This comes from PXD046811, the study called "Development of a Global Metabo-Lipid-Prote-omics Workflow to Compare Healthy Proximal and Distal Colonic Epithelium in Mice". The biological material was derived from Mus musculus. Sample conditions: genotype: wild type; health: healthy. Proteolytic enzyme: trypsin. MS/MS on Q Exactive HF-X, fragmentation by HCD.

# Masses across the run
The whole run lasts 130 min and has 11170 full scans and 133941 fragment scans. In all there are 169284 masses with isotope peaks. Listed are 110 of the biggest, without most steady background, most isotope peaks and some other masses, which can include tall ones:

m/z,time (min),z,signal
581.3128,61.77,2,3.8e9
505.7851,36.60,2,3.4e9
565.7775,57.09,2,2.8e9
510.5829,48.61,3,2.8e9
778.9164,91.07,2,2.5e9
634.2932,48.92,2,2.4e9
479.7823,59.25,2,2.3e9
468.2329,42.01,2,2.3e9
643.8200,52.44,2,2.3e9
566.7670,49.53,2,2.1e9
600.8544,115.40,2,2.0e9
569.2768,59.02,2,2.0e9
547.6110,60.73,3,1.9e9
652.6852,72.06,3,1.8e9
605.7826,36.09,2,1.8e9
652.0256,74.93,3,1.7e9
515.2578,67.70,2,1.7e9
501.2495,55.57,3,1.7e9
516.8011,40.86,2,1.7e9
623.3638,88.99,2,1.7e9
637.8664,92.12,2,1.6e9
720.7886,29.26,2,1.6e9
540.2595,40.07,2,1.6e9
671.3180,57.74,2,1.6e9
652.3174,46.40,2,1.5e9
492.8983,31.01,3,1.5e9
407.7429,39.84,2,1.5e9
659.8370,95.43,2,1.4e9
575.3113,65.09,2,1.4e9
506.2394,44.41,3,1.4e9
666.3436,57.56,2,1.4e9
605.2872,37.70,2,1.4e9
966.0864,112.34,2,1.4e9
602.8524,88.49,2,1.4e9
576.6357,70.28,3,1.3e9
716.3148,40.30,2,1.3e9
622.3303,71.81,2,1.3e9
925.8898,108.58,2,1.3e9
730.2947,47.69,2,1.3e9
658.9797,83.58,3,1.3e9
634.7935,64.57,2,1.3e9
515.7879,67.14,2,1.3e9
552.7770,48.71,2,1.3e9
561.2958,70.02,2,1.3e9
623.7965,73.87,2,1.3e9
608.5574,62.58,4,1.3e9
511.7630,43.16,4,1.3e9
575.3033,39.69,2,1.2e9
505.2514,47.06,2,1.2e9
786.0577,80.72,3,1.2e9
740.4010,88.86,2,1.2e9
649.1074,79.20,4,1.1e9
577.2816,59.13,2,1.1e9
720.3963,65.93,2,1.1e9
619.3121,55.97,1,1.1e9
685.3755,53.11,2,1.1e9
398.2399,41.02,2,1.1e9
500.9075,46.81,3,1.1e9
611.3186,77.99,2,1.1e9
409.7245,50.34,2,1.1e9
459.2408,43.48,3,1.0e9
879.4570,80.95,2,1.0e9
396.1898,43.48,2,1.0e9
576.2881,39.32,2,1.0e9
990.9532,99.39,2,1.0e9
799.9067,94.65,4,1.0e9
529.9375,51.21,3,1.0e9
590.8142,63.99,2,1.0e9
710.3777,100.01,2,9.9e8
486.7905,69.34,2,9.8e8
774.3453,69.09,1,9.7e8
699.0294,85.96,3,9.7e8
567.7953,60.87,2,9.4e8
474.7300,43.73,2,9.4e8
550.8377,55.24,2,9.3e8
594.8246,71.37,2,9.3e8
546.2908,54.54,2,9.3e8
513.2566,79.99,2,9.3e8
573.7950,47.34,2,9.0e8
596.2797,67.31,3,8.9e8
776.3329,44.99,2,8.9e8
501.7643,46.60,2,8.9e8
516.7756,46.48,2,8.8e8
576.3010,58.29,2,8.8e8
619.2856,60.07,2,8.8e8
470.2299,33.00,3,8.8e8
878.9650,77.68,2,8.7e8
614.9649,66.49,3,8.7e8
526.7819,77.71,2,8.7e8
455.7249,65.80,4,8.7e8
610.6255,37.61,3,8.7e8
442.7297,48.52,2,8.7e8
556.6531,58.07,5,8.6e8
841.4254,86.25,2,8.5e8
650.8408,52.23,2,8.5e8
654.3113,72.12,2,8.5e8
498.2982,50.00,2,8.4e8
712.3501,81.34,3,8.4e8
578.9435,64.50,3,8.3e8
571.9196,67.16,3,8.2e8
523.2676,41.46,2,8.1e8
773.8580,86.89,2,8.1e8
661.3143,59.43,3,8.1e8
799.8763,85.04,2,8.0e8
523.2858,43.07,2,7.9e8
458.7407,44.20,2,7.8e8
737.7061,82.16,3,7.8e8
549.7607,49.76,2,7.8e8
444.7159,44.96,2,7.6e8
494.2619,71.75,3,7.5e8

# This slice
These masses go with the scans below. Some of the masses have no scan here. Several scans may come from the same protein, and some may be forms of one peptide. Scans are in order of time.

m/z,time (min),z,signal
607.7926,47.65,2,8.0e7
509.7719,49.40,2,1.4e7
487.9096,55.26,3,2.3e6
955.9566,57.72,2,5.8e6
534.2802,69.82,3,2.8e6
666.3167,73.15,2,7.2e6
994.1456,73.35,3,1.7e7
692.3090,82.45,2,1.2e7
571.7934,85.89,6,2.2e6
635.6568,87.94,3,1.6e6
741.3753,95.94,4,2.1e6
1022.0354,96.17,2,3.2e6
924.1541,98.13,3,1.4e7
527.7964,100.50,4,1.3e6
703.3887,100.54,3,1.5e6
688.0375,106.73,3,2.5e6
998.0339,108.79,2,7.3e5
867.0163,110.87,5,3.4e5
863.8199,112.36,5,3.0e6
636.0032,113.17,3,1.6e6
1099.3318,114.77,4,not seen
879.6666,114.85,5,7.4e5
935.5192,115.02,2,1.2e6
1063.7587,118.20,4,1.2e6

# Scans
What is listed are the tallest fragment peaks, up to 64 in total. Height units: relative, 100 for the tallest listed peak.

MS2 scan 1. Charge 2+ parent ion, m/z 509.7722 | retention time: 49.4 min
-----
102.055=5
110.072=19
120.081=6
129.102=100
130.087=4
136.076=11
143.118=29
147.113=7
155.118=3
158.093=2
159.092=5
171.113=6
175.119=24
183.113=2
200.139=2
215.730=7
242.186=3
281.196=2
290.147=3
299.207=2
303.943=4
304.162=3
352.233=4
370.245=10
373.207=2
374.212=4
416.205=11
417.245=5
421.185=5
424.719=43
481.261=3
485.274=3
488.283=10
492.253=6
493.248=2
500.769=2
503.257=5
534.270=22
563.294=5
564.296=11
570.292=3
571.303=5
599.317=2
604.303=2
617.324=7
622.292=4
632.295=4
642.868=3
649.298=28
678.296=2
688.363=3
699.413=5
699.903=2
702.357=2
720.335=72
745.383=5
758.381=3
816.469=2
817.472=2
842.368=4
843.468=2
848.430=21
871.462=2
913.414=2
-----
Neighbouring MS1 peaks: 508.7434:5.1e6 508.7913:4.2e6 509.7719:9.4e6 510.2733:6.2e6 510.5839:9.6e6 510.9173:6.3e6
ID: GLKADLMDR
Estimated confidence: 99%
Matched peaks: 175.119 is y1; 290.147 is y2; 421.185 is y3; 534.270 is y4; 649.298 is y5; 720.335 is y6; 848.430 is y7; 424.719 is y7²⁺; 481.261 is y8²⁺; 171.113 is b2; 299.207 is b3; 370.245 is b4; 485.274 is b5; 158.093 is y1-NH3; 416.205 is y7-NH3²⁺; 281.196 is b3-H2O; 352.233 is b4-H2O; 143.118 is a2; 500.769 is p-H2O²⁺; 200.139 is int(KA); 242.186 is int(LK)
Further peaks fit a co-eluting peptide: IGGHGAEYGAEALER/3 at m/z 510.58, with 304.162 is y2; 417.245 is y3; 488.283 is y4; 493.248 is b6; 617.324 is y5; 622.292 is b7; 688.363 is y6; 745.383 is y7; 913.414 is b10

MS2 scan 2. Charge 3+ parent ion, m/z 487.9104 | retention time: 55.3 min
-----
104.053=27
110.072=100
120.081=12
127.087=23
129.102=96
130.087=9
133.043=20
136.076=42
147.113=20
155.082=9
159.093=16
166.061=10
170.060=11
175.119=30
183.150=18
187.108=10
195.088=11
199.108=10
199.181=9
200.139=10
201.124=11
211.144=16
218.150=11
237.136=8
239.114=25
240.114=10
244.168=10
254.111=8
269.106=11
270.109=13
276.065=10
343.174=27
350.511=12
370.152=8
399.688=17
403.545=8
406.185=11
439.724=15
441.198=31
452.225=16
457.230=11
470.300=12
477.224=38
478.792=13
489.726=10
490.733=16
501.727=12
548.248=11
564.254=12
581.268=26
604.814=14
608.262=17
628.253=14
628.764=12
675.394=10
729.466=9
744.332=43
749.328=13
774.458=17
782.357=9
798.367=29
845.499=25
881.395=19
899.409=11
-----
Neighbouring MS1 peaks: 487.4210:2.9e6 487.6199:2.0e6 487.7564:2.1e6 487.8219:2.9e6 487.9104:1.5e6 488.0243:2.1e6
ID: YRHLDMADLEAK
Estimated confidence: 90%
Matched peaks: 147.113 is y1; 218.150 is y2; 457.230 is b3; 343.174 is b5²⁺; 501.727 is b8²⁺; 129.102 is y1-H2O; 130.087 is y1-NH3; 200.139 is y2-H2O; 201.124 is y2-NH3; 798.367 is b6-H2O; 399.688 is b6-H2O²⁺; 104.053 is immonium M; 110.072 is immonium H; 136.076 is immonium Y
Further peaks fit a co-eluting peptide: THMHDLKDVTC[+57.0215]DVHYENYR/5 at m/z 487.42, with 175.119 is y1; 239.114 is b2; 370.152 is b3; 452.225 is y3; 581.268 is y4; 744.332 is y5; 881.395 is y6

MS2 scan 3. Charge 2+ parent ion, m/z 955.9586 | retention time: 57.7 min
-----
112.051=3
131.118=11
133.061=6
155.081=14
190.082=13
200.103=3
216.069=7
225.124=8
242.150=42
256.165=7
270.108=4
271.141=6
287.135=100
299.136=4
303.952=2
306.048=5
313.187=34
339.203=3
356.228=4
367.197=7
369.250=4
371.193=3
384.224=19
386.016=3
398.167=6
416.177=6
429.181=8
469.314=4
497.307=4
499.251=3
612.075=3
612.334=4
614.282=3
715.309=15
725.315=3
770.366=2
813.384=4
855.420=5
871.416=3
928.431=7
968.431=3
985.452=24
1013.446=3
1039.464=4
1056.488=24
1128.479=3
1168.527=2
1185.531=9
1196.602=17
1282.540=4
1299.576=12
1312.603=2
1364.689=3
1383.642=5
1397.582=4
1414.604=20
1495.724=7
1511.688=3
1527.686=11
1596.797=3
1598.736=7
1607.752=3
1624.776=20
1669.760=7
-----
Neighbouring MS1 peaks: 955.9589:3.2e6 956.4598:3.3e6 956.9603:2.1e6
ID: LQAALDNEAGGRPAMEPGN
Estimated confidence: 99%
Matched peaks: 133.061 is y1; 190.082 is y2; 287.135 is y3; 416.177 is y4; 715.309 is y7; 871.416 is y8; 928.431 is y9; 985.452 is y10; 1056.488 is y11; 1185.531 is y12; 1299.576 is y13; 1414.604 is y14; 1527.686 is y15; 1598.736 is y16; 1669.760 is y17; 242.150 is b2; 313.187 is b3; 384.224 is b4; 497.307 is b5; 612.334 is b6; 855.420 is b8; 1196.602 is b12; 1364.689 is b14; 1495.724 is b15; 1624.776 is b16; 270.108 is y3-NH3; 398.167 is y4-H2O; 968.431 is y10-NH3; 1039.464 is y11-NH3; 1282.540 is y13-NH3; 1397.582 is y14-NH3; 225.124 is b2-NH3; 367.197 is b4-NH3; 1607.752 is b16-NH3; 356.228 is a4; 469.314 is a5; 155.081 is int(PG); 200.103 is int(QA); 256.165 is int(AAL); 271.141 is int(QAA); 371.193 is int(AALD); 429.181 is int(PAME)

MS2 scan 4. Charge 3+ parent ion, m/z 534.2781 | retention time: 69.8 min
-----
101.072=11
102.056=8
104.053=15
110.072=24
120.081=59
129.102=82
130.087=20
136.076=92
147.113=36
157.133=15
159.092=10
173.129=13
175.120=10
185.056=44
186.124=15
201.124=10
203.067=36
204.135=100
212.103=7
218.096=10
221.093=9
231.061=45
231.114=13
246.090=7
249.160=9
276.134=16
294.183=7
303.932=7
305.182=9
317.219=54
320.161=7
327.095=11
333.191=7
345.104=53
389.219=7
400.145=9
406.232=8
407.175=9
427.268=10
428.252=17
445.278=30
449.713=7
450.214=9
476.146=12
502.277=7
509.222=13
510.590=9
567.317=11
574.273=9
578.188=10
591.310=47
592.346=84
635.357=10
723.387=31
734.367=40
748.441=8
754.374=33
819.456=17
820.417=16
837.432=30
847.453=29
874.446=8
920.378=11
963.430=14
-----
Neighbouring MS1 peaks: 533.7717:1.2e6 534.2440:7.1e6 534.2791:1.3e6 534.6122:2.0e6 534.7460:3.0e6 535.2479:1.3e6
ID: LREMFGLYGQTTGK
Estimated confidence: 99%
Matched peaks: 147.113 is y1; 204.135 is y2; 305.182 is y3; 406.232 is y4; 591.310 is y6; 754.374 is y7; 734.367 is b6; 847.453 is b7; 129.102 is y1-H2O; 130.087 is y1-NH3; 186.124 is y2-H2O; 819.456 is a7; 101.072 is immonium Q; 102.056 is immonium E; 104.053 is immonium M; 120.081 is immonium F; 136.076 is immonium Y

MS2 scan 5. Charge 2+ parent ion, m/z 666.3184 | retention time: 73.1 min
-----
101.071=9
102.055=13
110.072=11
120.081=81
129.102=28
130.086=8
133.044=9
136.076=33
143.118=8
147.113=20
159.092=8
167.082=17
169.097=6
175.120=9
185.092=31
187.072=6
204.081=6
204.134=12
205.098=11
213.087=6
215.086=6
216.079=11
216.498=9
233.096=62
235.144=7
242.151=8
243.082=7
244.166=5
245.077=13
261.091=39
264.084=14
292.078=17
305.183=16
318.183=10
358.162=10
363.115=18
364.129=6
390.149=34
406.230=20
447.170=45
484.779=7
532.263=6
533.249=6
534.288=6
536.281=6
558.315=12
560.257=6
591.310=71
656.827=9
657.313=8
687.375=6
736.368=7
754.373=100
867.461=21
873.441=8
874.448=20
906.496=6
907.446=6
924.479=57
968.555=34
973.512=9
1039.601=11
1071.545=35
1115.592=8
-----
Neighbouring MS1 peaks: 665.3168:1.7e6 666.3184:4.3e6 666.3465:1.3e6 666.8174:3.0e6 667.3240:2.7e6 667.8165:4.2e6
Against scan 4, the neutral mass is about 269.19 Da lighter. The peaks in common include that scan's y1, y2, y3, y4, y6 and y7.
ID: EMFGLYGQTTGK
Estimated confidence: 99%
Matched peaks: 147.113 is y1; 204.134 is y2; 305.183 is y3; 406.230 is y4; 534.288 is y5; 591.310 is y6; 754.373 is y7; 867.461 is y8; 924.479 is y9; 1071.545 is y10; 536.281 is y10²⁺; 261.091 is b2; 129.102 is y1-H2O; 130.086 is y1-NH3; 736.368 is y7-H2O; 907.446 is y9-NH3; 243.082 is b2-H2O; 390.149 is b3-H2O; 447.170 is b4-H2O; 560.257 is b5-H2O; 102.055 is a1; 233.096 is a2; 657.313 is p-H2O²⁺; 205.098 is int(FG); 318.183 is int(FGL); 101.071 is immonium Q; 120.081 is immonium F; 136.076 is immonium Y

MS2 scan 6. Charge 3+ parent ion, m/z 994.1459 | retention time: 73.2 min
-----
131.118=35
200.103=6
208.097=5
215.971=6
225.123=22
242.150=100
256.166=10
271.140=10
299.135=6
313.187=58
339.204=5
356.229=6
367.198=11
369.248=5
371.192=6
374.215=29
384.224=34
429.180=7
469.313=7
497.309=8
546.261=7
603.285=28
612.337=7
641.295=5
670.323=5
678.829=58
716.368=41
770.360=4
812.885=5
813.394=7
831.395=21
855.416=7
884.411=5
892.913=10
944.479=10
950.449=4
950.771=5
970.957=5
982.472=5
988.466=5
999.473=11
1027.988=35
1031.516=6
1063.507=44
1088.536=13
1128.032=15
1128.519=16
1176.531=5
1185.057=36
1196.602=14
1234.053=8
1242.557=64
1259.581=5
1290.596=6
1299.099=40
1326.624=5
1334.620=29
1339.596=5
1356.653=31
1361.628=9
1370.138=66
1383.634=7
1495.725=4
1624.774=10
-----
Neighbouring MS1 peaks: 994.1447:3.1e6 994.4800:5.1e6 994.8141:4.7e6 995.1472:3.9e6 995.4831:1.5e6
Compared with scan 3, this peptide measures about 1069.51 Da heavier. The peaks in common include scan 3's b3, b4, b5, b6, b8, b12, b15 and b16. Shifted by that mass: that scan's y2 to 1259.581 (y14 here), y3 to 1356.653 (y15 here).
ID: LQAALDNEAGGRPAMEPGNGSLDLGGDAAGR
Estimated confidence: 99%
Matched peaks: 374.215 is y4; 546.261 is y6; 603.285 is y7; 716.368 is y8; 831.395 is y9; 944.479 is y10; 1031.516 is y11; 1088.536 is y12; 1259.581 is y14; 1356.653 is y15; 678.829 is y15²⁺; 892.913 is y19²⁺; 970.957 is y20²⁺; 999.473 is y21²⁺; 1027.988 is y22²⁺; 1063.507 is y23²⁺; 1128.032 is y24²⁺; 1185.057 is y25²⁺; 1242.557 is y26²⁺; 1299.099 is y27²⁺; 1334.620 is y28²⁺; 1370.138 is y29²⁺; 242.150 is b2; 313.187 is b3; 384.224 is b4; 497.309 is b5; 612.337 is b6; 855.416 is b8; 1196.602 is b12; 1495.725 is b15; 1624.774 is b16; 812.885 is b16²⁺; 813.394 is y9-H2O; 670.323 is y15-NH3²⁺; 884.411 is y19-NH3²⁺; 1176.531 is y25-NH3²⁺; 1234.053 is y26-NH3²⁺; 1290.596 is y27-NH3²⁺; 1361.628 is y29-NH3²⁺; 225.123 is b2-NH3; 367.198 is b4-NH3; 356.229 is a4; 469.313 is a5; 988.466 is p-NH3³⁺; 200.103 is int(QA); 256.166 is int(AAL); 271.140 is int(QAA); 371.192 is int(AALD); 429.180 is int(PAME)

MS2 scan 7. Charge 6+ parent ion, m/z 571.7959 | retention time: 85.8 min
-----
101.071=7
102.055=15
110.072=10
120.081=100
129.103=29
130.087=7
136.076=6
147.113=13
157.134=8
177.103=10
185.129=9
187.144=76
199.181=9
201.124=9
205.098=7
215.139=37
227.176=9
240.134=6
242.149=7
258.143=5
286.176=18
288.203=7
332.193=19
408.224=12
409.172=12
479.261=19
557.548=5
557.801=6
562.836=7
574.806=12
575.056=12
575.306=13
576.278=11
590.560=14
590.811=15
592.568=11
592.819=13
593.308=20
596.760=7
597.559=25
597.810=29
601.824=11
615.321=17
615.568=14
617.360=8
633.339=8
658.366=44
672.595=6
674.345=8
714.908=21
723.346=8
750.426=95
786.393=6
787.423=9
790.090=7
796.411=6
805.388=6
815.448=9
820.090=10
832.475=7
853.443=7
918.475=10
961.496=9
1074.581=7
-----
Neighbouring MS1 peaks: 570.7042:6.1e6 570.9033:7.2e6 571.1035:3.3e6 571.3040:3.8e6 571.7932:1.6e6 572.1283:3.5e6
ID: ISKEVLADRPLFPHVLC[+57.0215]HNC[+57.0215]AVEFNFGQK
Estimated confidence: 90%
Matched peaks: 147.113 is y1; 332.193 is y3; 479.261 is y4; 240.134 is y4²⁺; 593.308 is y5; 805.388 is y20³⁺; 201.124 is b2; 796.411 is b20³⁺; 820.090 is b21³⁺; 129.103 is y1-H2O; 130.087 is y1-NH3; 258.143 is y2-NH3; 576.278 is y5-NH3; 723.346 is y6-NH3; 101.071 is immonium Q; 102.055 is immonium E; 110.072 is immonium H; 120.081 is immonium F

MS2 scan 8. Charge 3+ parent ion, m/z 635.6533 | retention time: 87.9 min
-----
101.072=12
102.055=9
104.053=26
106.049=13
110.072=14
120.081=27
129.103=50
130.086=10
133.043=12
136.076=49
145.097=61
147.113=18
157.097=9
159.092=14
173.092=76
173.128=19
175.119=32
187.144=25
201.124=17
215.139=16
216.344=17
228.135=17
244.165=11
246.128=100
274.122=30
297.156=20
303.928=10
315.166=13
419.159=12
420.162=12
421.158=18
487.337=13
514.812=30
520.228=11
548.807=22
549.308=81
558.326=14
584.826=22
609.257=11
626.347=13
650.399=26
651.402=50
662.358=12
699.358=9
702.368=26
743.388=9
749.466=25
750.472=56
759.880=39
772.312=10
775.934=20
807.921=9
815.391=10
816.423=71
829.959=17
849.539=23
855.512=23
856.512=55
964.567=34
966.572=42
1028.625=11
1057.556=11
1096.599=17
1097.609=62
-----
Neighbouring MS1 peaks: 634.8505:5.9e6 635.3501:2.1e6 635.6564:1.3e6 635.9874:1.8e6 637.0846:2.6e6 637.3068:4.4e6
ID: C[+57.0215]ILDSELEGIRGAGTWK
Estimated confidence: 90%
Matched peaks: 147.113 is y1; 702.368 is y13²⁺; 759.880 is y14²⁺; 816.423 is y15²⁺; 274.122 is b2; 129.103 is y1-H2O; 130.086 is y1-NH3; 133.043 is a1; 246.128 is a2; 102.055 is immonium E; 159.092 is immonium W

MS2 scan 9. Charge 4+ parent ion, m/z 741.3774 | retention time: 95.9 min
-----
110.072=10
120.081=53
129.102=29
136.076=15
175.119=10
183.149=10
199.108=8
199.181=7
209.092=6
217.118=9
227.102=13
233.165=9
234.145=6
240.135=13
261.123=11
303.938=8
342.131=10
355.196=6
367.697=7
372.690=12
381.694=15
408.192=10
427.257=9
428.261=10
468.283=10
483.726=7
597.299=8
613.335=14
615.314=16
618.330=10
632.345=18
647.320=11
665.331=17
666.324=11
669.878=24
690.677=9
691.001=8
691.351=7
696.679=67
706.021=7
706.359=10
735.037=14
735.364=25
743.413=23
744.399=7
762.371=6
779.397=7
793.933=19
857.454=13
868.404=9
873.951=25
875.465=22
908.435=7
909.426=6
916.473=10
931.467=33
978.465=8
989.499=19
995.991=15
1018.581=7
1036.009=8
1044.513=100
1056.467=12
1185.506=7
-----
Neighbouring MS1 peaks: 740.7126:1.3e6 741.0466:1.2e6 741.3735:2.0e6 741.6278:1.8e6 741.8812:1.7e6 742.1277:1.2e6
ID: EKPYFPIPEDC[+57.0215]TFIQNVPLEDRVR
Estimated confidence: 99%
Matched peaks: 175.119 is y1; 613.335 is y10²⁺; 669.878 is y11²⁺; 743.413 is y12²⁺; 793.933 is y13²⁺; 873.951 is y14²⁺; 931.467 is y15²⁺; 995.991 is y16²⁺; 1044.513 is y17²⁺; 696.679 is y17³⁺; 355.196 is b3; 665.331 is b5; 381.694 is b6²⁺; 875.465 is b7; 1036.009 is y17-NH3²⁺; 240.135 is b2-H2O; 647.320 is b5-H2O; 372.690 is b6-H2O²⁺; 857.454 is b7-H2O; 199.108 is int(PE-CO); 209.092 is int(PE-H2O); 227.102 is int(PE); 261.123 is int(PY); 342.131 is int(PED); 408.192 is int(PYF); 618.330 is int(PYFPI); 120.081 is immonium F; 136.076 is immonium Y

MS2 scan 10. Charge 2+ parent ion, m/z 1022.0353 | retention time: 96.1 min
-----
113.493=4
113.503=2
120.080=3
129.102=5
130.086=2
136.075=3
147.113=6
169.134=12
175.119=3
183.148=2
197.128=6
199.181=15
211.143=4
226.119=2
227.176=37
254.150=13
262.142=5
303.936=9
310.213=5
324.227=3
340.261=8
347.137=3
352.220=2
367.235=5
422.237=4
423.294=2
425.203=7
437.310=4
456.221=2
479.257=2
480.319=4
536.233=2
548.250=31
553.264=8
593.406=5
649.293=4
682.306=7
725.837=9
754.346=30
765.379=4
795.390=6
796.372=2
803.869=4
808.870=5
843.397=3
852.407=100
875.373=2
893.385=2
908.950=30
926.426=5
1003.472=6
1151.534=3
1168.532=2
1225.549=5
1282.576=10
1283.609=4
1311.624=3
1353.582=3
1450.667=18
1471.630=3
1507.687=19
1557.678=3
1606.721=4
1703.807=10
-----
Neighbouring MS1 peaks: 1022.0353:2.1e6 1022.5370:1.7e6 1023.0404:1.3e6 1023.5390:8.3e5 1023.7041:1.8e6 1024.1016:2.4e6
ID: LILPVGPAGGNQMLEQYDK
Estimated confidence: 99%
Matched peaks: 147.113 is y1; 262.142 is y2; 425.203 is y3; 553.264 is y4; 682.306 is y5; 795.390 is y6; 926.426 is y7; 1168.532 is y9; 1225.549 is y10; 1282.576 is y11; 1450.667 is y13; 725.837 is y13²⁺; 1507.687 is y14; 754.346 is y14²⁺; 1703.807 is y16; 852.407 is y16²⁺; 908.950 is y17²⁺; 227.176 is b2; 340.261 is b3; 437.310 is b4; 593.406 is b6; 129.102 is y1-H2O; 130.086 is y1-NH3; 536.233 is y4-NH3; 843.397 is y16-H2O²⁺; 199.181 is a2; 169.134 is int(PV-CO); 183.148 is int(LP-CO); 197.128 is int(PV); 211.143 is int(LP); 226.119 is int(GPA); 254.150 is int(PVG); 310.213 is int(LPV); 324.227 is int(ILP); 367.235 is int(LPVG); 423.294 is int(ILPV); 136.075 is immonium Y

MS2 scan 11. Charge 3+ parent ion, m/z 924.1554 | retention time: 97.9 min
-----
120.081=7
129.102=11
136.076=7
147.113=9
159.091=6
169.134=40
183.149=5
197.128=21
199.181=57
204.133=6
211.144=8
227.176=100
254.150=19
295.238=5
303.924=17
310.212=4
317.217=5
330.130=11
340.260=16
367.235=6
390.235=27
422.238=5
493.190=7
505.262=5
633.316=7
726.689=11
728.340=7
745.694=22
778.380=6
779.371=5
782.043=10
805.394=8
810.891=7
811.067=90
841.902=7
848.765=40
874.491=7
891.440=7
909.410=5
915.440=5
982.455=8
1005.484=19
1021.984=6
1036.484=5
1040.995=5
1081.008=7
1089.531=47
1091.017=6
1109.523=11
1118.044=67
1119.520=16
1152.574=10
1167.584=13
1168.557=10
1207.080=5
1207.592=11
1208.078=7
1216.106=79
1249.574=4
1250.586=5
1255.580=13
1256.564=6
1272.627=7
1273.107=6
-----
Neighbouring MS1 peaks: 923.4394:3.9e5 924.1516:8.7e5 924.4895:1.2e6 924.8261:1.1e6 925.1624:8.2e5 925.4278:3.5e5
Against scan 10, this peptide measures about 727.39 Da heavier. The peaks in common include scan 10's b2, b3 and y1. Moved by the same mass, divided by the ion's charge: scan 10's y3 to 1152.574 (y10 here), y13²⁺ to 1089.531 (y20²⁺ here), y14²⁺ to 1118.044 (y21²⁺ here), y16²⁺ to 1216.106 (y23²⁺ here), y17²⁺ to 1272.627 (y24²⁺ here).
ID: LILPVGPAGGNQMLEQYDKLQDGSVK
Estimated confidence: 99%
Matched peaks: 147.113 is y1; 390.235 is y4; 505.262 is y5; 633.316 is y6; 874.491 is y8; 1152.574 is y10; 891.440 is y15²⁺; 1005.484 is y18²⁺; 1040.995 is y19²⁺; 1089.531 is y20²⁺; 1118.044 is y21²⁺; 1167.584 is y22²⁺; 1216.106 is y23²⁺; 811.067 is y23³⁺; 1272.627 is y24²⁺; 848.765 is y24³⁺; 227.176 is b2; 340.260 is b3; 129.102 is y1-H2O; 1081.008 is y20-NH3²⁺; 1109.523 is y21-NH3²⁺; 1207.080 is y23-H2O²⁺; 1207.592 is y23-NH3²⁺; 199.181 is a2; 169.134 is int(PV-CO); 183.149 is int(LP-CO); 197.128 is int(PV); 211.144 is int(LP); 254.150 is int(PVG); 310.212 is int(LPV); 367.235 is int(LPVG); 422.238 is int(PVGPA); 136.076 is immonium Y

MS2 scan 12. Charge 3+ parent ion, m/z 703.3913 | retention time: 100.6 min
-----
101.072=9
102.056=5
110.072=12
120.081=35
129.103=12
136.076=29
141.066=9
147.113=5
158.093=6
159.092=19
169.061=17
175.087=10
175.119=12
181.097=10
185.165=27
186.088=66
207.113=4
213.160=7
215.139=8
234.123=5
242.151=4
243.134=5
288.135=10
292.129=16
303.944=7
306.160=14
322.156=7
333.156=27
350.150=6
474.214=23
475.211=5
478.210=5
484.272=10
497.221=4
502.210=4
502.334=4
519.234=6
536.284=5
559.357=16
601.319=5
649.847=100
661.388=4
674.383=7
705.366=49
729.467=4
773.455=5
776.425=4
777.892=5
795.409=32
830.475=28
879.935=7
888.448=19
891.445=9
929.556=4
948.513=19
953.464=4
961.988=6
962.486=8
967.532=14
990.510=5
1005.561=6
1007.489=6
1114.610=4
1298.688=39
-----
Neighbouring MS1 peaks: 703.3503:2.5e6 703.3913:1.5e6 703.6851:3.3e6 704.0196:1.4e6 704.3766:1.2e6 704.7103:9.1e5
ID: VIGIDHIKELVDDSITNVK
Estimated confidence: 90%
Matched peaks: 147.113 is y1; 661.388 is y6; 776.425 is y7; 891.445 is y8; 990.510 is y9; 948.513 is y17²⁺; 213.160 is b2; 129.103 is y1-H2O; 185.165 is a2; 102.056 is immonium E; 110.072 is immonium H
Further peaks fit a co-eluting peptide: ANFWYQPSFHGVDLSALR/3 at m/z 703.35, with 175.119 is y1; 186.088 is b2; 333.156 is b3; 519.234 is b4; 559.357 is y5; 674.383 is y6; 773.455 is y7; 830.475 is y8; 967.532 is y9; 1298.688 is y12

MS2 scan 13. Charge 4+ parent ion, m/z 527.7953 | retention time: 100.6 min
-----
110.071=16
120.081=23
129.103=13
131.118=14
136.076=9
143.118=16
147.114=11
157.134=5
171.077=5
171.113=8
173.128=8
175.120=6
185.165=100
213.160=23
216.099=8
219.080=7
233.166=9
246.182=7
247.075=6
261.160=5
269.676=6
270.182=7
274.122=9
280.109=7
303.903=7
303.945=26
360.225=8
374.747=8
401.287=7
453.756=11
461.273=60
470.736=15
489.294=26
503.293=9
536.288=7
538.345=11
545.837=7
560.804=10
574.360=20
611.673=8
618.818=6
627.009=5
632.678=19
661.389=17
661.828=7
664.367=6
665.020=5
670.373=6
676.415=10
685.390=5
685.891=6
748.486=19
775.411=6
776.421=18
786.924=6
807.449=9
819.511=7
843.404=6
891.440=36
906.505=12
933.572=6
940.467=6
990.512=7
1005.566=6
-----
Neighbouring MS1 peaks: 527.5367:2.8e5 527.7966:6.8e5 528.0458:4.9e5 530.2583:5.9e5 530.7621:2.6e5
Same neutral mass as scan 12, at another charge and at about the same time. Recurring here: that scan's b2, y1, y6, y7, y8 and y9.
ID: VIGIDHIKELVDDSITNVK
Estimated confidence: 99%
Matched peaks: 147.114 is y1; 246.182 is y2; 360.225 is y3; 461.273 is y4; 574.360 is y5; 661.389 is y6; 776.421 is y7; 891.440 is y8; 990.512 is y9; 632.678 is y17³⁺; 670.373 is y18³⁺; 213.160 is b2; 270.182 is b3; 1005.566 is b9; 503.293 is b9²⁺; 129.103 is y1-H2O; 185.165 is a2; 143.118 is int(IG-CO); 171.113 is int(IG); 216.099 is int(TN); 110.071 is immonium H

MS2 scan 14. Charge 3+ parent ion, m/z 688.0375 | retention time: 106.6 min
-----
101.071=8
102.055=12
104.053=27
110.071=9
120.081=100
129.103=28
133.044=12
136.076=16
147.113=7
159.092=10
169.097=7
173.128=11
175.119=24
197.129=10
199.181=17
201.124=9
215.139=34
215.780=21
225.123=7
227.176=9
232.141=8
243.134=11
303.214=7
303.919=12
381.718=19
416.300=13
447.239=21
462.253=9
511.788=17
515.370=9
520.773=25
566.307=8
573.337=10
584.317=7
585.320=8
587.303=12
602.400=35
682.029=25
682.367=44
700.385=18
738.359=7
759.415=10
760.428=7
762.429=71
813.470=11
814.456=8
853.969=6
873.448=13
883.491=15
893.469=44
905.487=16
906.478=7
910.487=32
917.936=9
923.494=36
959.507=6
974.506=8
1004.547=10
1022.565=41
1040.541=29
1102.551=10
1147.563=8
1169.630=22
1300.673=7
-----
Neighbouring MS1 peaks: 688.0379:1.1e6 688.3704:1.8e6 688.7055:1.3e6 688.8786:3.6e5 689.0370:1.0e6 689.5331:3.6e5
ID: ELNARPLEVFMC[+57.0215]SVLKR
Estimated confidence: 99%
Matched peaks: 175.119 is y1; 303.214 is y2; 416.300 is y3; 515.370 is y4; 602.400 is y5; 762.429 is y6; 381.718 is y6²⁺; 893.469 is y7; 447.239 is y7²⁺; 1040.541 is y8; 520.773 is y8²⁺; 910.487 is y15²⁺; 243.134 is b2; 584.317 is b5; 923.494 is b8; 462.253 is b8²⁺; 1022.565 is b9; 511.788 is b9²⁺; 1169.630 is b10; 585.320 is b10²⁺; 1300.673 is b11; 225.123 is b2-H2O; 566.307 is b5-H2O; 905.487 is b8-H2O; 906.478 is b8-NH3; 1004.547 is b9-H2O; 102.055 is a1; 215.139 is a2; 682.029 is p-H2O³⁺; 682.367 is p-NH3³⁺; 104.053 is immonium M; 120.081 is immonium F; 133.044 is immonium C(cam)

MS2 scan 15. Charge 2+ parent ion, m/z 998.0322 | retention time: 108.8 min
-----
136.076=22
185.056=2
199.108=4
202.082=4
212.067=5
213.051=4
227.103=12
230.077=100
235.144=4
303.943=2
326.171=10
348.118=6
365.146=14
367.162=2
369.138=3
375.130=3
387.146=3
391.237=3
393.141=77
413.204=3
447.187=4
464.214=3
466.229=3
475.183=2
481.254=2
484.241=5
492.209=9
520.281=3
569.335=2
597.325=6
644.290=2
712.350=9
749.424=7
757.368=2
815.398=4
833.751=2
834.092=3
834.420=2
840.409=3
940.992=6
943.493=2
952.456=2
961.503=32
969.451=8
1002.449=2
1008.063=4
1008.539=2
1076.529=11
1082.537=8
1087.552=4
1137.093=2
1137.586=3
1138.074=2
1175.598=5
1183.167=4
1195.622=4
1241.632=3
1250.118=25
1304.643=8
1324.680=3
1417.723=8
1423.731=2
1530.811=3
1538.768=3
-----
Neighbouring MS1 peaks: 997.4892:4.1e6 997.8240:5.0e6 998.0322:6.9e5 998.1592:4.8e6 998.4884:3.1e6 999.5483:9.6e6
ID: unidentified

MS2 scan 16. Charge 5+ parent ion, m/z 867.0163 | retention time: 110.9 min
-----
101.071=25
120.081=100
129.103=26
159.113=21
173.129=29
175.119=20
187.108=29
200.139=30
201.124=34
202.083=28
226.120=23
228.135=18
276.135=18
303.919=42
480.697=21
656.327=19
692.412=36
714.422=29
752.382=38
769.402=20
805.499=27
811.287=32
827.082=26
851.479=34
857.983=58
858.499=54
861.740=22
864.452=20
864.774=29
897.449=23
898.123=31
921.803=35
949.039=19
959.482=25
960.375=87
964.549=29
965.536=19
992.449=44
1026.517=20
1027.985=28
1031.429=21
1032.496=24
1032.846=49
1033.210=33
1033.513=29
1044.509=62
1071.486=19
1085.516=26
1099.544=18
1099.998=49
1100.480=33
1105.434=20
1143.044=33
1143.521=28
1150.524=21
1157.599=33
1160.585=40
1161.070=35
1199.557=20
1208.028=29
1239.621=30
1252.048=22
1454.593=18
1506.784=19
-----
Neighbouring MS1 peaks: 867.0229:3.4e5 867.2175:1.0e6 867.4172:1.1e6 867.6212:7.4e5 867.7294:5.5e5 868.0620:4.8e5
ID: SNPYM[+15.9949]DSPQSIGFQATISAPHMHAYALELLFDQLHEGAK
Estimated confidence: 90%
Matched peaks: 897.449 is y8; 1044.509 is y9; 1157.599 is y10; 1160.585 is y20²⁺; 1239.621 is y22²⁺; 864.452 is y23³⁺; 898.123 is y24³⁺; 921.803 is y25³⁺; 202.083 is b2; 811.287 is b7; 129.103 is y1-H2O; 200.139 is y2-H2O; 201.124 is y2-NH3; 1026.517 is y9-H2O; 1105.434 is b10-H2O; 101.071 is immonium Q; 120.081 is immonium F

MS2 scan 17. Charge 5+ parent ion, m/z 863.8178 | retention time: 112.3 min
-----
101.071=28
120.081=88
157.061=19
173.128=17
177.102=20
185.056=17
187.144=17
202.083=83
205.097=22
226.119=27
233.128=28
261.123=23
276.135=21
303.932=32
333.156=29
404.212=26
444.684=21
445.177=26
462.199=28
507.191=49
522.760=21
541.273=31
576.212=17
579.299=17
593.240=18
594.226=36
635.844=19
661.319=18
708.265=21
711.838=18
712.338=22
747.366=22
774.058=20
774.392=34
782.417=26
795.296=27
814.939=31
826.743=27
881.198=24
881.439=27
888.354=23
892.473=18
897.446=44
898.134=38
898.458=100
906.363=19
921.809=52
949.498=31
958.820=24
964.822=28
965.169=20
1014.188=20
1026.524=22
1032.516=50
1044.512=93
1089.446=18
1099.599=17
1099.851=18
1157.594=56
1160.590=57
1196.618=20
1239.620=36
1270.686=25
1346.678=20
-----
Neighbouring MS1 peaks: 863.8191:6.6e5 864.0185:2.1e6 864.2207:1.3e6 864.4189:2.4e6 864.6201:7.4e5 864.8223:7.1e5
Compared with scan 16, this peptide measures about 15.99 Da lighter. Shared peaks include that scan's b2, y8, y9, y10, y20²⁺, y22²⁺, y24³⁺ and y25³⁺. Moved by the same mass: scan 16's b7 to 795.296.
ID: SNPYMDSPQSIGFQATISAPHMHAYALELLFDQLHEGAK
Estimated confidence: 90%
Matched peaks: 404.212 is y4; 541.273 is y5; 782.417 is y7; 897.446 is y8; 1044.512 is y9; 522.760 is y9²⁺; 1157.594 is y10; 579.299 is y10²⁺; 1270.686 is y11; 635.844 is y11²⁺; 1160.590 is y20²⁺; 774.058 is y20³⁺; 1239.620 is y22²⁺; 826.743 is y22³⁺; 1346.678 is y24²⁺; 898.134 is y24³⁺; 921.809 is y25³⁺; 1032.516 is y28³⁺; 202.083 is b2; 462.199 is b4; 593.240 is b5; 708.265 is b6; 795.296 is b7; 185.056 is b2-NH3; 445.177 is b4-NH3; 576.212 is b5-NH3; 1089.446 is b10-H2O; 177.102 is int(GF-CO); 205.097 is int(GF); 226.119 is int(PQ); 233.128 is int(PY-CO); 261.123 is int(PY); 276.135 is int(FQ); 333.156 is int(GFQ); 507.191 is int(PYMD); 594.226 is int(PYMDS); 101.071 is immonium Q; 120.081 is immonium F; 774.392 is y20³⁺+i

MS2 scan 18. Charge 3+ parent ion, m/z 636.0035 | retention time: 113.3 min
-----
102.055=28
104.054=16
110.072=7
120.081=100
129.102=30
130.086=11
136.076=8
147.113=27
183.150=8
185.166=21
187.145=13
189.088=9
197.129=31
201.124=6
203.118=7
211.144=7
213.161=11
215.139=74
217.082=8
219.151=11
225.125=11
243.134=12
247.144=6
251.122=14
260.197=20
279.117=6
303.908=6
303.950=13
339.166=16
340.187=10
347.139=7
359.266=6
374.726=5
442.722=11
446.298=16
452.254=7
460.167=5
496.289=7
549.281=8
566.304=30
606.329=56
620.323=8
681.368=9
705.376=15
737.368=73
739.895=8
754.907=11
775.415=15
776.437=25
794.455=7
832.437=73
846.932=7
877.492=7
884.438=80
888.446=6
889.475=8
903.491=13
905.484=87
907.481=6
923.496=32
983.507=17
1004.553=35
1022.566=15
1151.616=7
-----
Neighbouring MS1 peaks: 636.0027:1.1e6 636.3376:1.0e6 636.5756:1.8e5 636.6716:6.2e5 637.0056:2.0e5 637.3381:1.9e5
Compared with scan 14, the neutral mass is about 156.10 Da lighter. The peaks in common include that scan's b2, b8 and b9. Shifted by that mass: scan 14's y2 to 147.113 (y1 here), y3 to 260.197 (y2 here), y4 to 359.266 (y3 here), y5 to 446.298 (y4 here), y6 to 606.329 (y5 here).
ID: ELNARPLEVFMC[+57.0215]SVLK
Estimated confidence: 99%
Matched peaks: 147.113 is y1; 260.197 is y2; 359.266 is y3; 446.298 is y4; 606.329 is y5; 737.368 is y6; 884.438 is y7; 442.722 is y7²⁺; 983.507 is y8; 739.895 is y12²⁺; 775.415 is y13²⁺; 832.437 is y14²⁺; 243.134 is b2; 681.368 is b6; 794.455 is b7; 923.496 is b8; 1022.566 is b9; 129.102 is y1-H2O; 130.086 is y1-NH3; 225.125 is b2-H2O; 339.166 is b3-H2O; 566.304 is b5-H2O; 776.437 is b7-H2O; 905.484 is b8-H2O; 1004.553 is b9-H2O; 1151.616 is b10-H2O; 102.055 is a1; 215.139 is a2; 183.150 is int(PL-CO); 185.166 is int(VL-CO); 211.144 is int(PL); 213.161 is int(VL); 219.151 is int(VF-CO); 247.144 is int(VF); 251.122 is int(FM-CO); 279.117 is int(FM); 340.187 is int(PLE); 347.139 is int(C[+57.0215]SV); 496.289 is int(RPLE); 104.054 is immonium M; 120.081 is immonium F

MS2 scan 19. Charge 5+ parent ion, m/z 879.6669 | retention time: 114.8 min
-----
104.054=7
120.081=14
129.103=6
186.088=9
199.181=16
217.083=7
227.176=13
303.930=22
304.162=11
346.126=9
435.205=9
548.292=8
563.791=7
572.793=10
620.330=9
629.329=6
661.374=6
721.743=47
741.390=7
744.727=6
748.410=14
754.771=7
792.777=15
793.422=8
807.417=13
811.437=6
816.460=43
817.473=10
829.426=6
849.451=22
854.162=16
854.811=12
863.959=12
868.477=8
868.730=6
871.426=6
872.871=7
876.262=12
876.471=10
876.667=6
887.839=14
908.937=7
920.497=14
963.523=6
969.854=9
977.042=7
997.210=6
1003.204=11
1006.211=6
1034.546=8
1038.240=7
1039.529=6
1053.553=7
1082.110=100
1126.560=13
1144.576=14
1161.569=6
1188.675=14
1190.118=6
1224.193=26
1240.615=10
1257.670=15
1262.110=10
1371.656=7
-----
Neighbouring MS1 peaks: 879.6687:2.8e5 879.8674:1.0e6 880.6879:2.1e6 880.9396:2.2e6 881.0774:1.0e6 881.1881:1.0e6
ID: LLESKEELDSLMTDETIANVPILILGNKIDRPEAISEER
Estimated confidence: 90%
Matched peaks: 304.162 is y2; 807.417 is y14²⁺; 863.959 is y15²⁺; 920.497 is y16²⁺; 977.042 is y17²⁺; 1082.110 is y19²⁺; 721.743 is y19³⁺; 754.771 is y20³⁺; 1188.675 is y21²⁺; 792.777 is y21³⁺; 1224.193 is y22²⁺; 816.460 is y22³⁺; 854.162 is y23³⁺; 887.839 is y24³⁺; 227.176 is b2; 829.426 is b7; 1144.576 is b10; 572.793 is b10²⁺; 1257.670 is b11; 629.329 is b11²⁺; 1039.529 is b9-H2O; 1126.560 is b10-H2O; 563.791 is b10-H2O²⁺; 1240.615 is b11-NH3; 620.330 is b11-H2O²⁺; 1371.656 is b12-NH3; 908.937 is b16-H2O²⁺; 199.181 is a2; 876.262 is p-NH3⁵⁺; 186.088 is int(AN); 217.083 is int(ES); 346.126 is int(TDE); 104.054 is immonium M

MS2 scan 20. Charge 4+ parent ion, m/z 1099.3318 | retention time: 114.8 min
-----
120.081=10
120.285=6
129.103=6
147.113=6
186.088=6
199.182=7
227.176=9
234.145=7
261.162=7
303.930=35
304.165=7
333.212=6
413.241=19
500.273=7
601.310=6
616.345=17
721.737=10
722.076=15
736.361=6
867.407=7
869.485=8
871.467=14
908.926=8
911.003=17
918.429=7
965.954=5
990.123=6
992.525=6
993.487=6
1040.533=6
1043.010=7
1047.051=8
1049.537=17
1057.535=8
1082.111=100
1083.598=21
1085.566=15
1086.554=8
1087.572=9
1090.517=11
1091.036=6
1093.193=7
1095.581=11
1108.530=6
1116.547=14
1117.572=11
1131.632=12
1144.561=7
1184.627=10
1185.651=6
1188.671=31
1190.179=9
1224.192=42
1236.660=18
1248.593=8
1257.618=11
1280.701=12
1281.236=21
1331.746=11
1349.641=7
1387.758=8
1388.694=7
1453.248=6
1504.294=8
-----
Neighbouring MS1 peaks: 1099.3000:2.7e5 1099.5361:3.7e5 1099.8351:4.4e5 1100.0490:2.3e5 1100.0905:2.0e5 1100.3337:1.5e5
Same neutral mass as scan 19, at another charge and at about the same time. Recurring here: scan 19's b2, b10, y2, y19²⁺, y19³⁺, y21²⁺ and y22²⁺.
ID: LLESKEELDSLMTDETIANVPILILGNKIDRPEAISEER
Estimated confidence: 90%
Matched peaks: 304.165 is y2; 1086.554 is y9; 1082.111 is y19²⁺; 721.737 is y19³⁺; 1131.632 is y20²⁺; 1188.671 is y21²⁺; 1224.192 is y22²⁺; 227.176 is b2; 1057.535 is b9; 1144.561 is b10; 1388.694 is b12; 867.407 is b15²⁺; 1116.547 is b20²⁺; 1040.533 is b9-NH3; 736.361 is b13-H2O²⁺; 908.926 is b16-H2O²⁺; 965.954 is b17-NH3²⁺; 199.182 is a2; 500.273 is int(KEEL); 722.076 is y19³⁺+i

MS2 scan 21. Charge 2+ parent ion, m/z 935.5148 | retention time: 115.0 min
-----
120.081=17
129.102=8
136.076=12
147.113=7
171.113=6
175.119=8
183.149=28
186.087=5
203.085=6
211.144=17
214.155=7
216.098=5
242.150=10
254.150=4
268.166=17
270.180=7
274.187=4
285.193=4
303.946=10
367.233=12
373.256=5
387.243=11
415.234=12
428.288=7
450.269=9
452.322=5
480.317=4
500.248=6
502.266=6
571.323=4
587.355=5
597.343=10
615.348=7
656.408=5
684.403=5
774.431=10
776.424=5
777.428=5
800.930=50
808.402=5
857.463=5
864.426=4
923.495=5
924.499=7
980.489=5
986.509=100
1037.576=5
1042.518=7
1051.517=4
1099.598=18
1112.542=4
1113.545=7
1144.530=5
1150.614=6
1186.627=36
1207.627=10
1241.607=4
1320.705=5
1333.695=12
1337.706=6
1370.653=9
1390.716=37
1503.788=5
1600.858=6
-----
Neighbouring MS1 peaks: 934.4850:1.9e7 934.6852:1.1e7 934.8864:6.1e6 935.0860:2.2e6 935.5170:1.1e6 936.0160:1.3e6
ID: VGLPIGFSLPDC[+57.0215]LQVVR
Estimated confidence: 99%
Matched peaks: 175.119 is y1; 274.187 is y2; 373.256 is y3; 774.431 is y6; 986.509 is y8; 1099.598 is y9; 1186.627 is y10; 1333.695 is y11; 1390.716 is y12; 1503.788 is y13; 1600.858 is y14; 800.930 is y14²⁺; 857.463 is y15²⁺; 270.180 is b3; 367.233 is b4; 480.317 is b5; 684.403 is b7; 129.102 is a2; 452.322 is a5; 171.113 is int(GL); 183.149 is int(LP-CO); 211.144 is int(LP); 214.155 is int(LQ-CO); 242.150 is int(LQ); 268.166 is int(GLP); 415.234 is int(PIGF); 502.266 is int(PIGFS); 615.348 is int(PIGFSL); 120.081 is immonium F

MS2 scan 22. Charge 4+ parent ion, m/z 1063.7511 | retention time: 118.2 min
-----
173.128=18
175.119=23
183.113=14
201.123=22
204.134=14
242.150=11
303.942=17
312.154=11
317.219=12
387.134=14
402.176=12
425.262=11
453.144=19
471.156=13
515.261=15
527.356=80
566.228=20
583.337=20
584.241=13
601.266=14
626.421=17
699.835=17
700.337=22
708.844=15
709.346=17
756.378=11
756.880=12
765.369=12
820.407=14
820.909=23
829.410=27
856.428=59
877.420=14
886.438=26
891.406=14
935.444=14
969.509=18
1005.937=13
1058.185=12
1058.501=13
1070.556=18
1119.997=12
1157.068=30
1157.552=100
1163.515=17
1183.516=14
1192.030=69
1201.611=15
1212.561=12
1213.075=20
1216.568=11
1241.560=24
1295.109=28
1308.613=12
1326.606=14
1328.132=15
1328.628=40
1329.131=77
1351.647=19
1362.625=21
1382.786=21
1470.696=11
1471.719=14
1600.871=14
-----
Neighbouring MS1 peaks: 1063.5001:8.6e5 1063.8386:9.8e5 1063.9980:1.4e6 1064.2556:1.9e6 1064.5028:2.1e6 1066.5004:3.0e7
ID: ISESTAQNYAHLTIAGLVGSIDNDFC[+57.0215]GTDMTIGTDSALHR
Estimated confidence: 90%
Matched peaks: 175.119 is y1; 425.262 is y3; 583.337 is y5; 856.428 is y8; 969.509 is y9; 1070.556 is y10; 1201.611 is y11; 709.346 is y13²⁺; 891.406 is y16²⁺; 1005.937 is y18²⁺; 1119.997 is y20²⁺; 1163.515 is y21²⁺; 1192.030 is y22²⁺; 1241.560 is y23²⁺; 1326.606 is y25²⁺; 201.123 is b2; 708.844 is b13²⁺; 765.369 is b14²⁺; 829.410 is b16²⁺; 1183.516 is y22-NH3²⁺; 183.113 is b2-H2O; 312.154 is b3-H2O; 699.835 is b13-H2O²⁺; 700.337 is b13-NH3²⁺; 756.378 is b14-H2O²⁺; 756.880 is b14-NH3²⁺; 820.407 is b16-H2O²⁺; 820.909 is b16-NH3²⁺; 173.128 is a2
Further peaks fit a co-eluting peptide: LGAGYGLLSEAELQVVPIIGK/2 at m/z 1064.10, with 204.134 is y2; 242.150 is b3; 317.219 is y3; 527.356 is y5; 626.421 is y6; 1382.786 is y13

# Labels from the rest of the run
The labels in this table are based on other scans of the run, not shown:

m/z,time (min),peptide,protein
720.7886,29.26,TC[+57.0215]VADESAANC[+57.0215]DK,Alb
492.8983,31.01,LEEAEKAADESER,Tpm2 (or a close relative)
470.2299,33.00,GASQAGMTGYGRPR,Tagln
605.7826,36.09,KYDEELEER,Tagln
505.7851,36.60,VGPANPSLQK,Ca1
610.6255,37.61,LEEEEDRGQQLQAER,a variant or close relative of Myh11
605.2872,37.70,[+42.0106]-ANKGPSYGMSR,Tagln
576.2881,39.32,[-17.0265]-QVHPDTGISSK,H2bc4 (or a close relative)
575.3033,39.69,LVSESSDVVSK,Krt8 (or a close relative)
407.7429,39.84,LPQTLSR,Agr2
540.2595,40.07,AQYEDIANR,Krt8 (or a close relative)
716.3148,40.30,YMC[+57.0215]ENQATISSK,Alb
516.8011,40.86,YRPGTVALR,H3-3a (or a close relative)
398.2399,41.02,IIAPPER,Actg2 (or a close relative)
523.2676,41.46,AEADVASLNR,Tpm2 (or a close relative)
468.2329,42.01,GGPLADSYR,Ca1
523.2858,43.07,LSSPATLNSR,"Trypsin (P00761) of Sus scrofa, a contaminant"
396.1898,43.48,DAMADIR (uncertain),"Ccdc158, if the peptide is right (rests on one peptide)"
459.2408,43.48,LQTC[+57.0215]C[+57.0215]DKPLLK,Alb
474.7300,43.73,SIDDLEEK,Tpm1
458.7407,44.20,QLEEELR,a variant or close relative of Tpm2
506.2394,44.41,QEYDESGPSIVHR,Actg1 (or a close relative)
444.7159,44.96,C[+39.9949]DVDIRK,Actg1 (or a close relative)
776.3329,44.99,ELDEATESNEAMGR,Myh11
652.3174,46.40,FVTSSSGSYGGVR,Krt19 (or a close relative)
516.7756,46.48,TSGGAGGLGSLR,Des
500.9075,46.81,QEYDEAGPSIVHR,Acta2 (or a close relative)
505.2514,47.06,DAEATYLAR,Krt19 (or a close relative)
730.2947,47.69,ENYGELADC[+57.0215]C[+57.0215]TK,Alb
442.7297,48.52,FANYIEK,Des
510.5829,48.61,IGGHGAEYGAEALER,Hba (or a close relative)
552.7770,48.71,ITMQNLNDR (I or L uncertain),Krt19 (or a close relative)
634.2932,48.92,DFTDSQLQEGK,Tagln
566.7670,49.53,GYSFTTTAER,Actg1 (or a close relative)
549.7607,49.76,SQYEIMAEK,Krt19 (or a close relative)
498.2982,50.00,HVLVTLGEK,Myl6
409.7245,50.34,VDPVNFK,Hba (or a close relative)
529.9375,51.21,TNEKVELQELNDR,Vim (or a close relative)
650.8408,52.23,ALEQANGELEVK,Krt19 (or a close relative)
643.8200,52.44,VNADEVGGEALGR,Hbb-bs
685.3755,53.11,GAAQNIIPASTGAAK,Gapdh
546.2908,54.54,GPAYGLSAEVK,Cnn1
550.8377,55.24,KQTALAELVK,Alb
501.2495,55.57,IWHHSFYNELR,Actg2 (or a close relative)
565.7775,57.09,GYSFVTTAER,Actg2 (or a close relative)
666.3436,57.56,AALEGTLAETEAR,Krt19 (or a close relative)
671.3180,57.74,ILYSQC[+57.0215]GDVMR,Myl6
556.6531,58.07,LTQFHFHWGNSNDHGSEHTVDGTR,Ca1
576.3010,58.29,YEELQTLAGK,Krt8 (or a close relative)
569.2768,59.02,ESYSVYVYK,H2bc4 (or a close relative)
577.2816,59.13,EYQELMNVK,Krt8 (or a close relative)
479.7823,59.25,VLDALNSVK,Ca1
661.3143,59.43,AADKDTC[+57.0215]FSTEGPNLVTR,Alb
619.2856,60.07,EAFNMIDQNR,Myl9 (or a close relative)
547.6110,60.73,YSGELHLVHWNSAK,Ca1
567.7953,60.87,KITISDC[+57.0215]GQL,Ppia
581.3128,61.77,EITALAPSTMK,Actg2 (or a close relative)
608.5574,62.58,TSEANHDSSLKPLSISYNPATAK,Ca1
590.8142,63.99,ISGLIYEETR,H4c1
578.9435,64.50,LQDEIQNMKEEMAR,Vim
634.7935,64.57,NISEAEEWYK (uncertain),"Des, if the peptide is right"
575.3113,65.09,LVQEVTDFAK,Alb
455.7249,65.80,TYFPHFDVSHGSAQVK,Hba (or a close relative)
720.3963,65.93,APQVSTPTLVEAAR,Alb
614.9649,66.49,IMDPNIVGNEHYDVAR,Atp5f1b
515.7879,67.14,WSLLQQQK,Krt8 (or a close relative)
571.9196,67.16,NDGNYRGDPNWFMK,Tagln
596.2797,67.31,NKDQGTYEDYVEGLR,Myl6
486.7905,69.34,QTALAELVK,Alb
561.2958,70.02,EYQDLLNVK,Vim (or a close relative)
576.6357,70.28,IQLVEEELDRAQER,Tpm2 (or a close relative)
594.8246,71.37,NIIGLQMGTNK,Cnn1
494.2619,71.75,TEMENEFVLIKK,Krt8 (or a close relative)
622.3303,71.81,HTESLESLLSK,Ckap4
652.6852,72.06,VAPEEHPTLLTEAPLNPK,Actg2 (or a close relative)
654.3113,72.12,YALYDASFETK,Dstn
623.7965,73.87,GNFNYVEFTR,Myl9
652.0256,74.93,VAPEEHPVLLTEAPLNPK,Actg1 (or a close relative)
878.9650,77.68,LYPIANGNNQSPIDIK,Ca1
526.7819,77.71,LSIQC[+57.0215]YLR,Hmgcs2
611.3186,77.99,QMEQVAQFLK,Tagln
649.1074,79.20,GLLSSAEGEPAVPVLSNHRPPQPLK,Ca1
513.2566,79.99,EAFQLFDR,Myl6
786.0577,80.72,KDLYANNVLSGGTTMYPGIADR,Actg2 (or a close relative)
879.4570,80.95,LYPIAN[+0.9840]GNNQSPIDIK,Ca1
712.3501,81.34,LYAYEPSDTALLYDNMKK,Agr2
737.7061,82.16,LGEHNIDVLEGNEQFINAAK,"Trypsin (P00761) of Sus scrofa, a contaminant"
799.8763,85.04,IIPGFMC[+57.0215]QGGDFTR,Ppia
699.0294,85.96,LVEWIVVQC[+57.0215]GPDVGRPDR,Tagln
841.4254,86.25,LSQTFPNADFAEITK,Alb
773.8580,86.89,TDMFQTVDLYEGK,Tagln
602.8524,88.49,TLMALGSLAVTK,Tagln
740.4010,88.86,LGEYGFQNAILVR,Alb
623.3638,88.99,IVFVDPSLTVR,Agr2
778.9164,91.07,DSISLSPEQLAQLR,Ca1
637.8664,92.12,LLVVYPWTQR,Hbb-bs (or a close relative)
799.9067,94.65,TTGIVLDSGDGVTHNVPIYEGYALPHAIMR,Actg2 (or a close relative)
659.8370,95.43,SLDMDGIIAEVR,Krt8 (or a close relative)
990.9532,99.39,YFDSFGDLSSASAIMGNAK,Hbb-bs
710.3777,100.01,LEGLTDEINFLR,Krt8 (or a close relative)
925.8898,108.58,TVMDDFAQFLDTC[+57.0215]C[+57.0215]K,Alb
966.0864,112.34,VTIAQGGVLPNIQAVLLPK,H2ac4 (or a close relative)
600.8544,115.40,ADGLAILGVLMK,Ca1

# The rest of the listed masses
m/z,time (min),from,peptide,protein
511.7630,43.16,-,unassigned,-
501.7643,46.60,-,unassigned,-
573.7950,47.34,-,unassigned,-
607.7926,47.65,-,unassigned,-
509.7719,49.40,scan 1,GLKADLMDR,Hnrnpu
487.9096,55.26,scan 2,YRHLDMADLEAK,Gcat
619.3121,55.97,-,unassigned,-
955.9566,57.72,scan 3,LQAALDNEAGGRPAMEPGN,Hnrnpu
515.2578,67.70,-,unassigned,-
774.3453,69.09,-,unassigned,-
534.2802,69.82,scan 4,LREMFGLYGQTTGK,Sar1b
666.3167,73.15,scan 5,EMFGLYGQTTGK,Sar1b
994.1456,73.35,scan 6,LQAALDNEAGGRPAMEPGNGSLDLGGDAAGR,Hnrnpu
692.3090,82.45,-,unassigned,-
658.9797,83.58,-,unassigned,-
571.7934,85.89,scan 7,ISKEVLADRPLFPHVLC[+57.0215]HNC[+57.0215]AVEFNFGQK,Hnrnpu
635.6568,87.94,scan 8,C[+57.0215]ILDSELEGIRGAGTWK,Gcat
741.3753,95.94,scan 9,EKPYFPIPEDC[+57.0215]TFIQNVPLEDRVR,Hnrnpu
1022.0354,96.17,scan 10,LILPVGPAGGNQMLEQYDK,Pcmt1
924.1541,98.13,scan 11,LILPVGPAGGNQMLEQYDKLQDGSVK,Pcmt1
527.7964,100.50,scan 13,VIGIDHIKELVDDSITNVK,Pcmt1
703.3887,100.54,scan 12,VIGIDHIKELVDDSITNVK,Pcmt1
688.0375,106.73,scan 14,ELNARPLEVFMC[+57.0215]SVLKR,Sar1b
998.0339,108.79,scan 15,unassigned,-
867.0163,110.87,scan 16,SNPYM[+15.9949]DSPQSIGFQATISAPHMHAYALELLFDQLHEGAK,Pcmt1
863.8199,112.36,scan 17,SNPYMDSPQSIGFQATISAPHMHAYALELLFDQLHEGAK,Pcmt1
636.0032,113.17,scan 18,ELNARPLEVFMC[+57.0215]SVLK,Sar1b
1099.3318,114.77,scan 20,LLESKEELDSLMTDETIANVPILILGNKIDRPEAISEER,Sar1b
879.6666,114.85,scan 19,LLESKEELDSLMTDETIANVPILILGNKIDRPEAISEER,Sar1b
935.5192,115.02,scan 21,VGLPIGFSLPDC[+57.0215]LQVVR,Ubap1
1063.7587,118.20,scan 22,ISESTAQNYAHLTIAGLVGSIDNDFC[+57.0215]GTDMTIGTDSALHR,Pfkl

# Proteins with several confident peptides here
- Scans 1, 3, 6, 7 and 9: 5 peptides of Heterogeneous nuclear ribonucleoprotein U (Hnrnpu, Q8VEK3). These scans cover residues 29-68 and 410-462 of its 800 residues.
- Scans 2 and 8: 2 peptides of 2-amino-3-ketobutyrate coenzyme A ligase, mitochondrial (Gcat, O88986). These scans cover residues 26-42 and 173-184 of its 416 residues.
- Scans 4, 5, 14, 18, 19 and 20: 5 peptides of Small COPII coat GTPase SAR1B (Sar1b, Q9CQC9). These scans cover residues 108-160 and 167-183 of its 198 residues.
- Scans 10, 11, 12, 13, 16 and 17: 4 peptides of Protein-L-isoaspartate(D-aspartate) O-methyltransferase (Pcmt1, P23506). These scans cover residues 43-81, 106-124 and 179-204 of its 227 residues.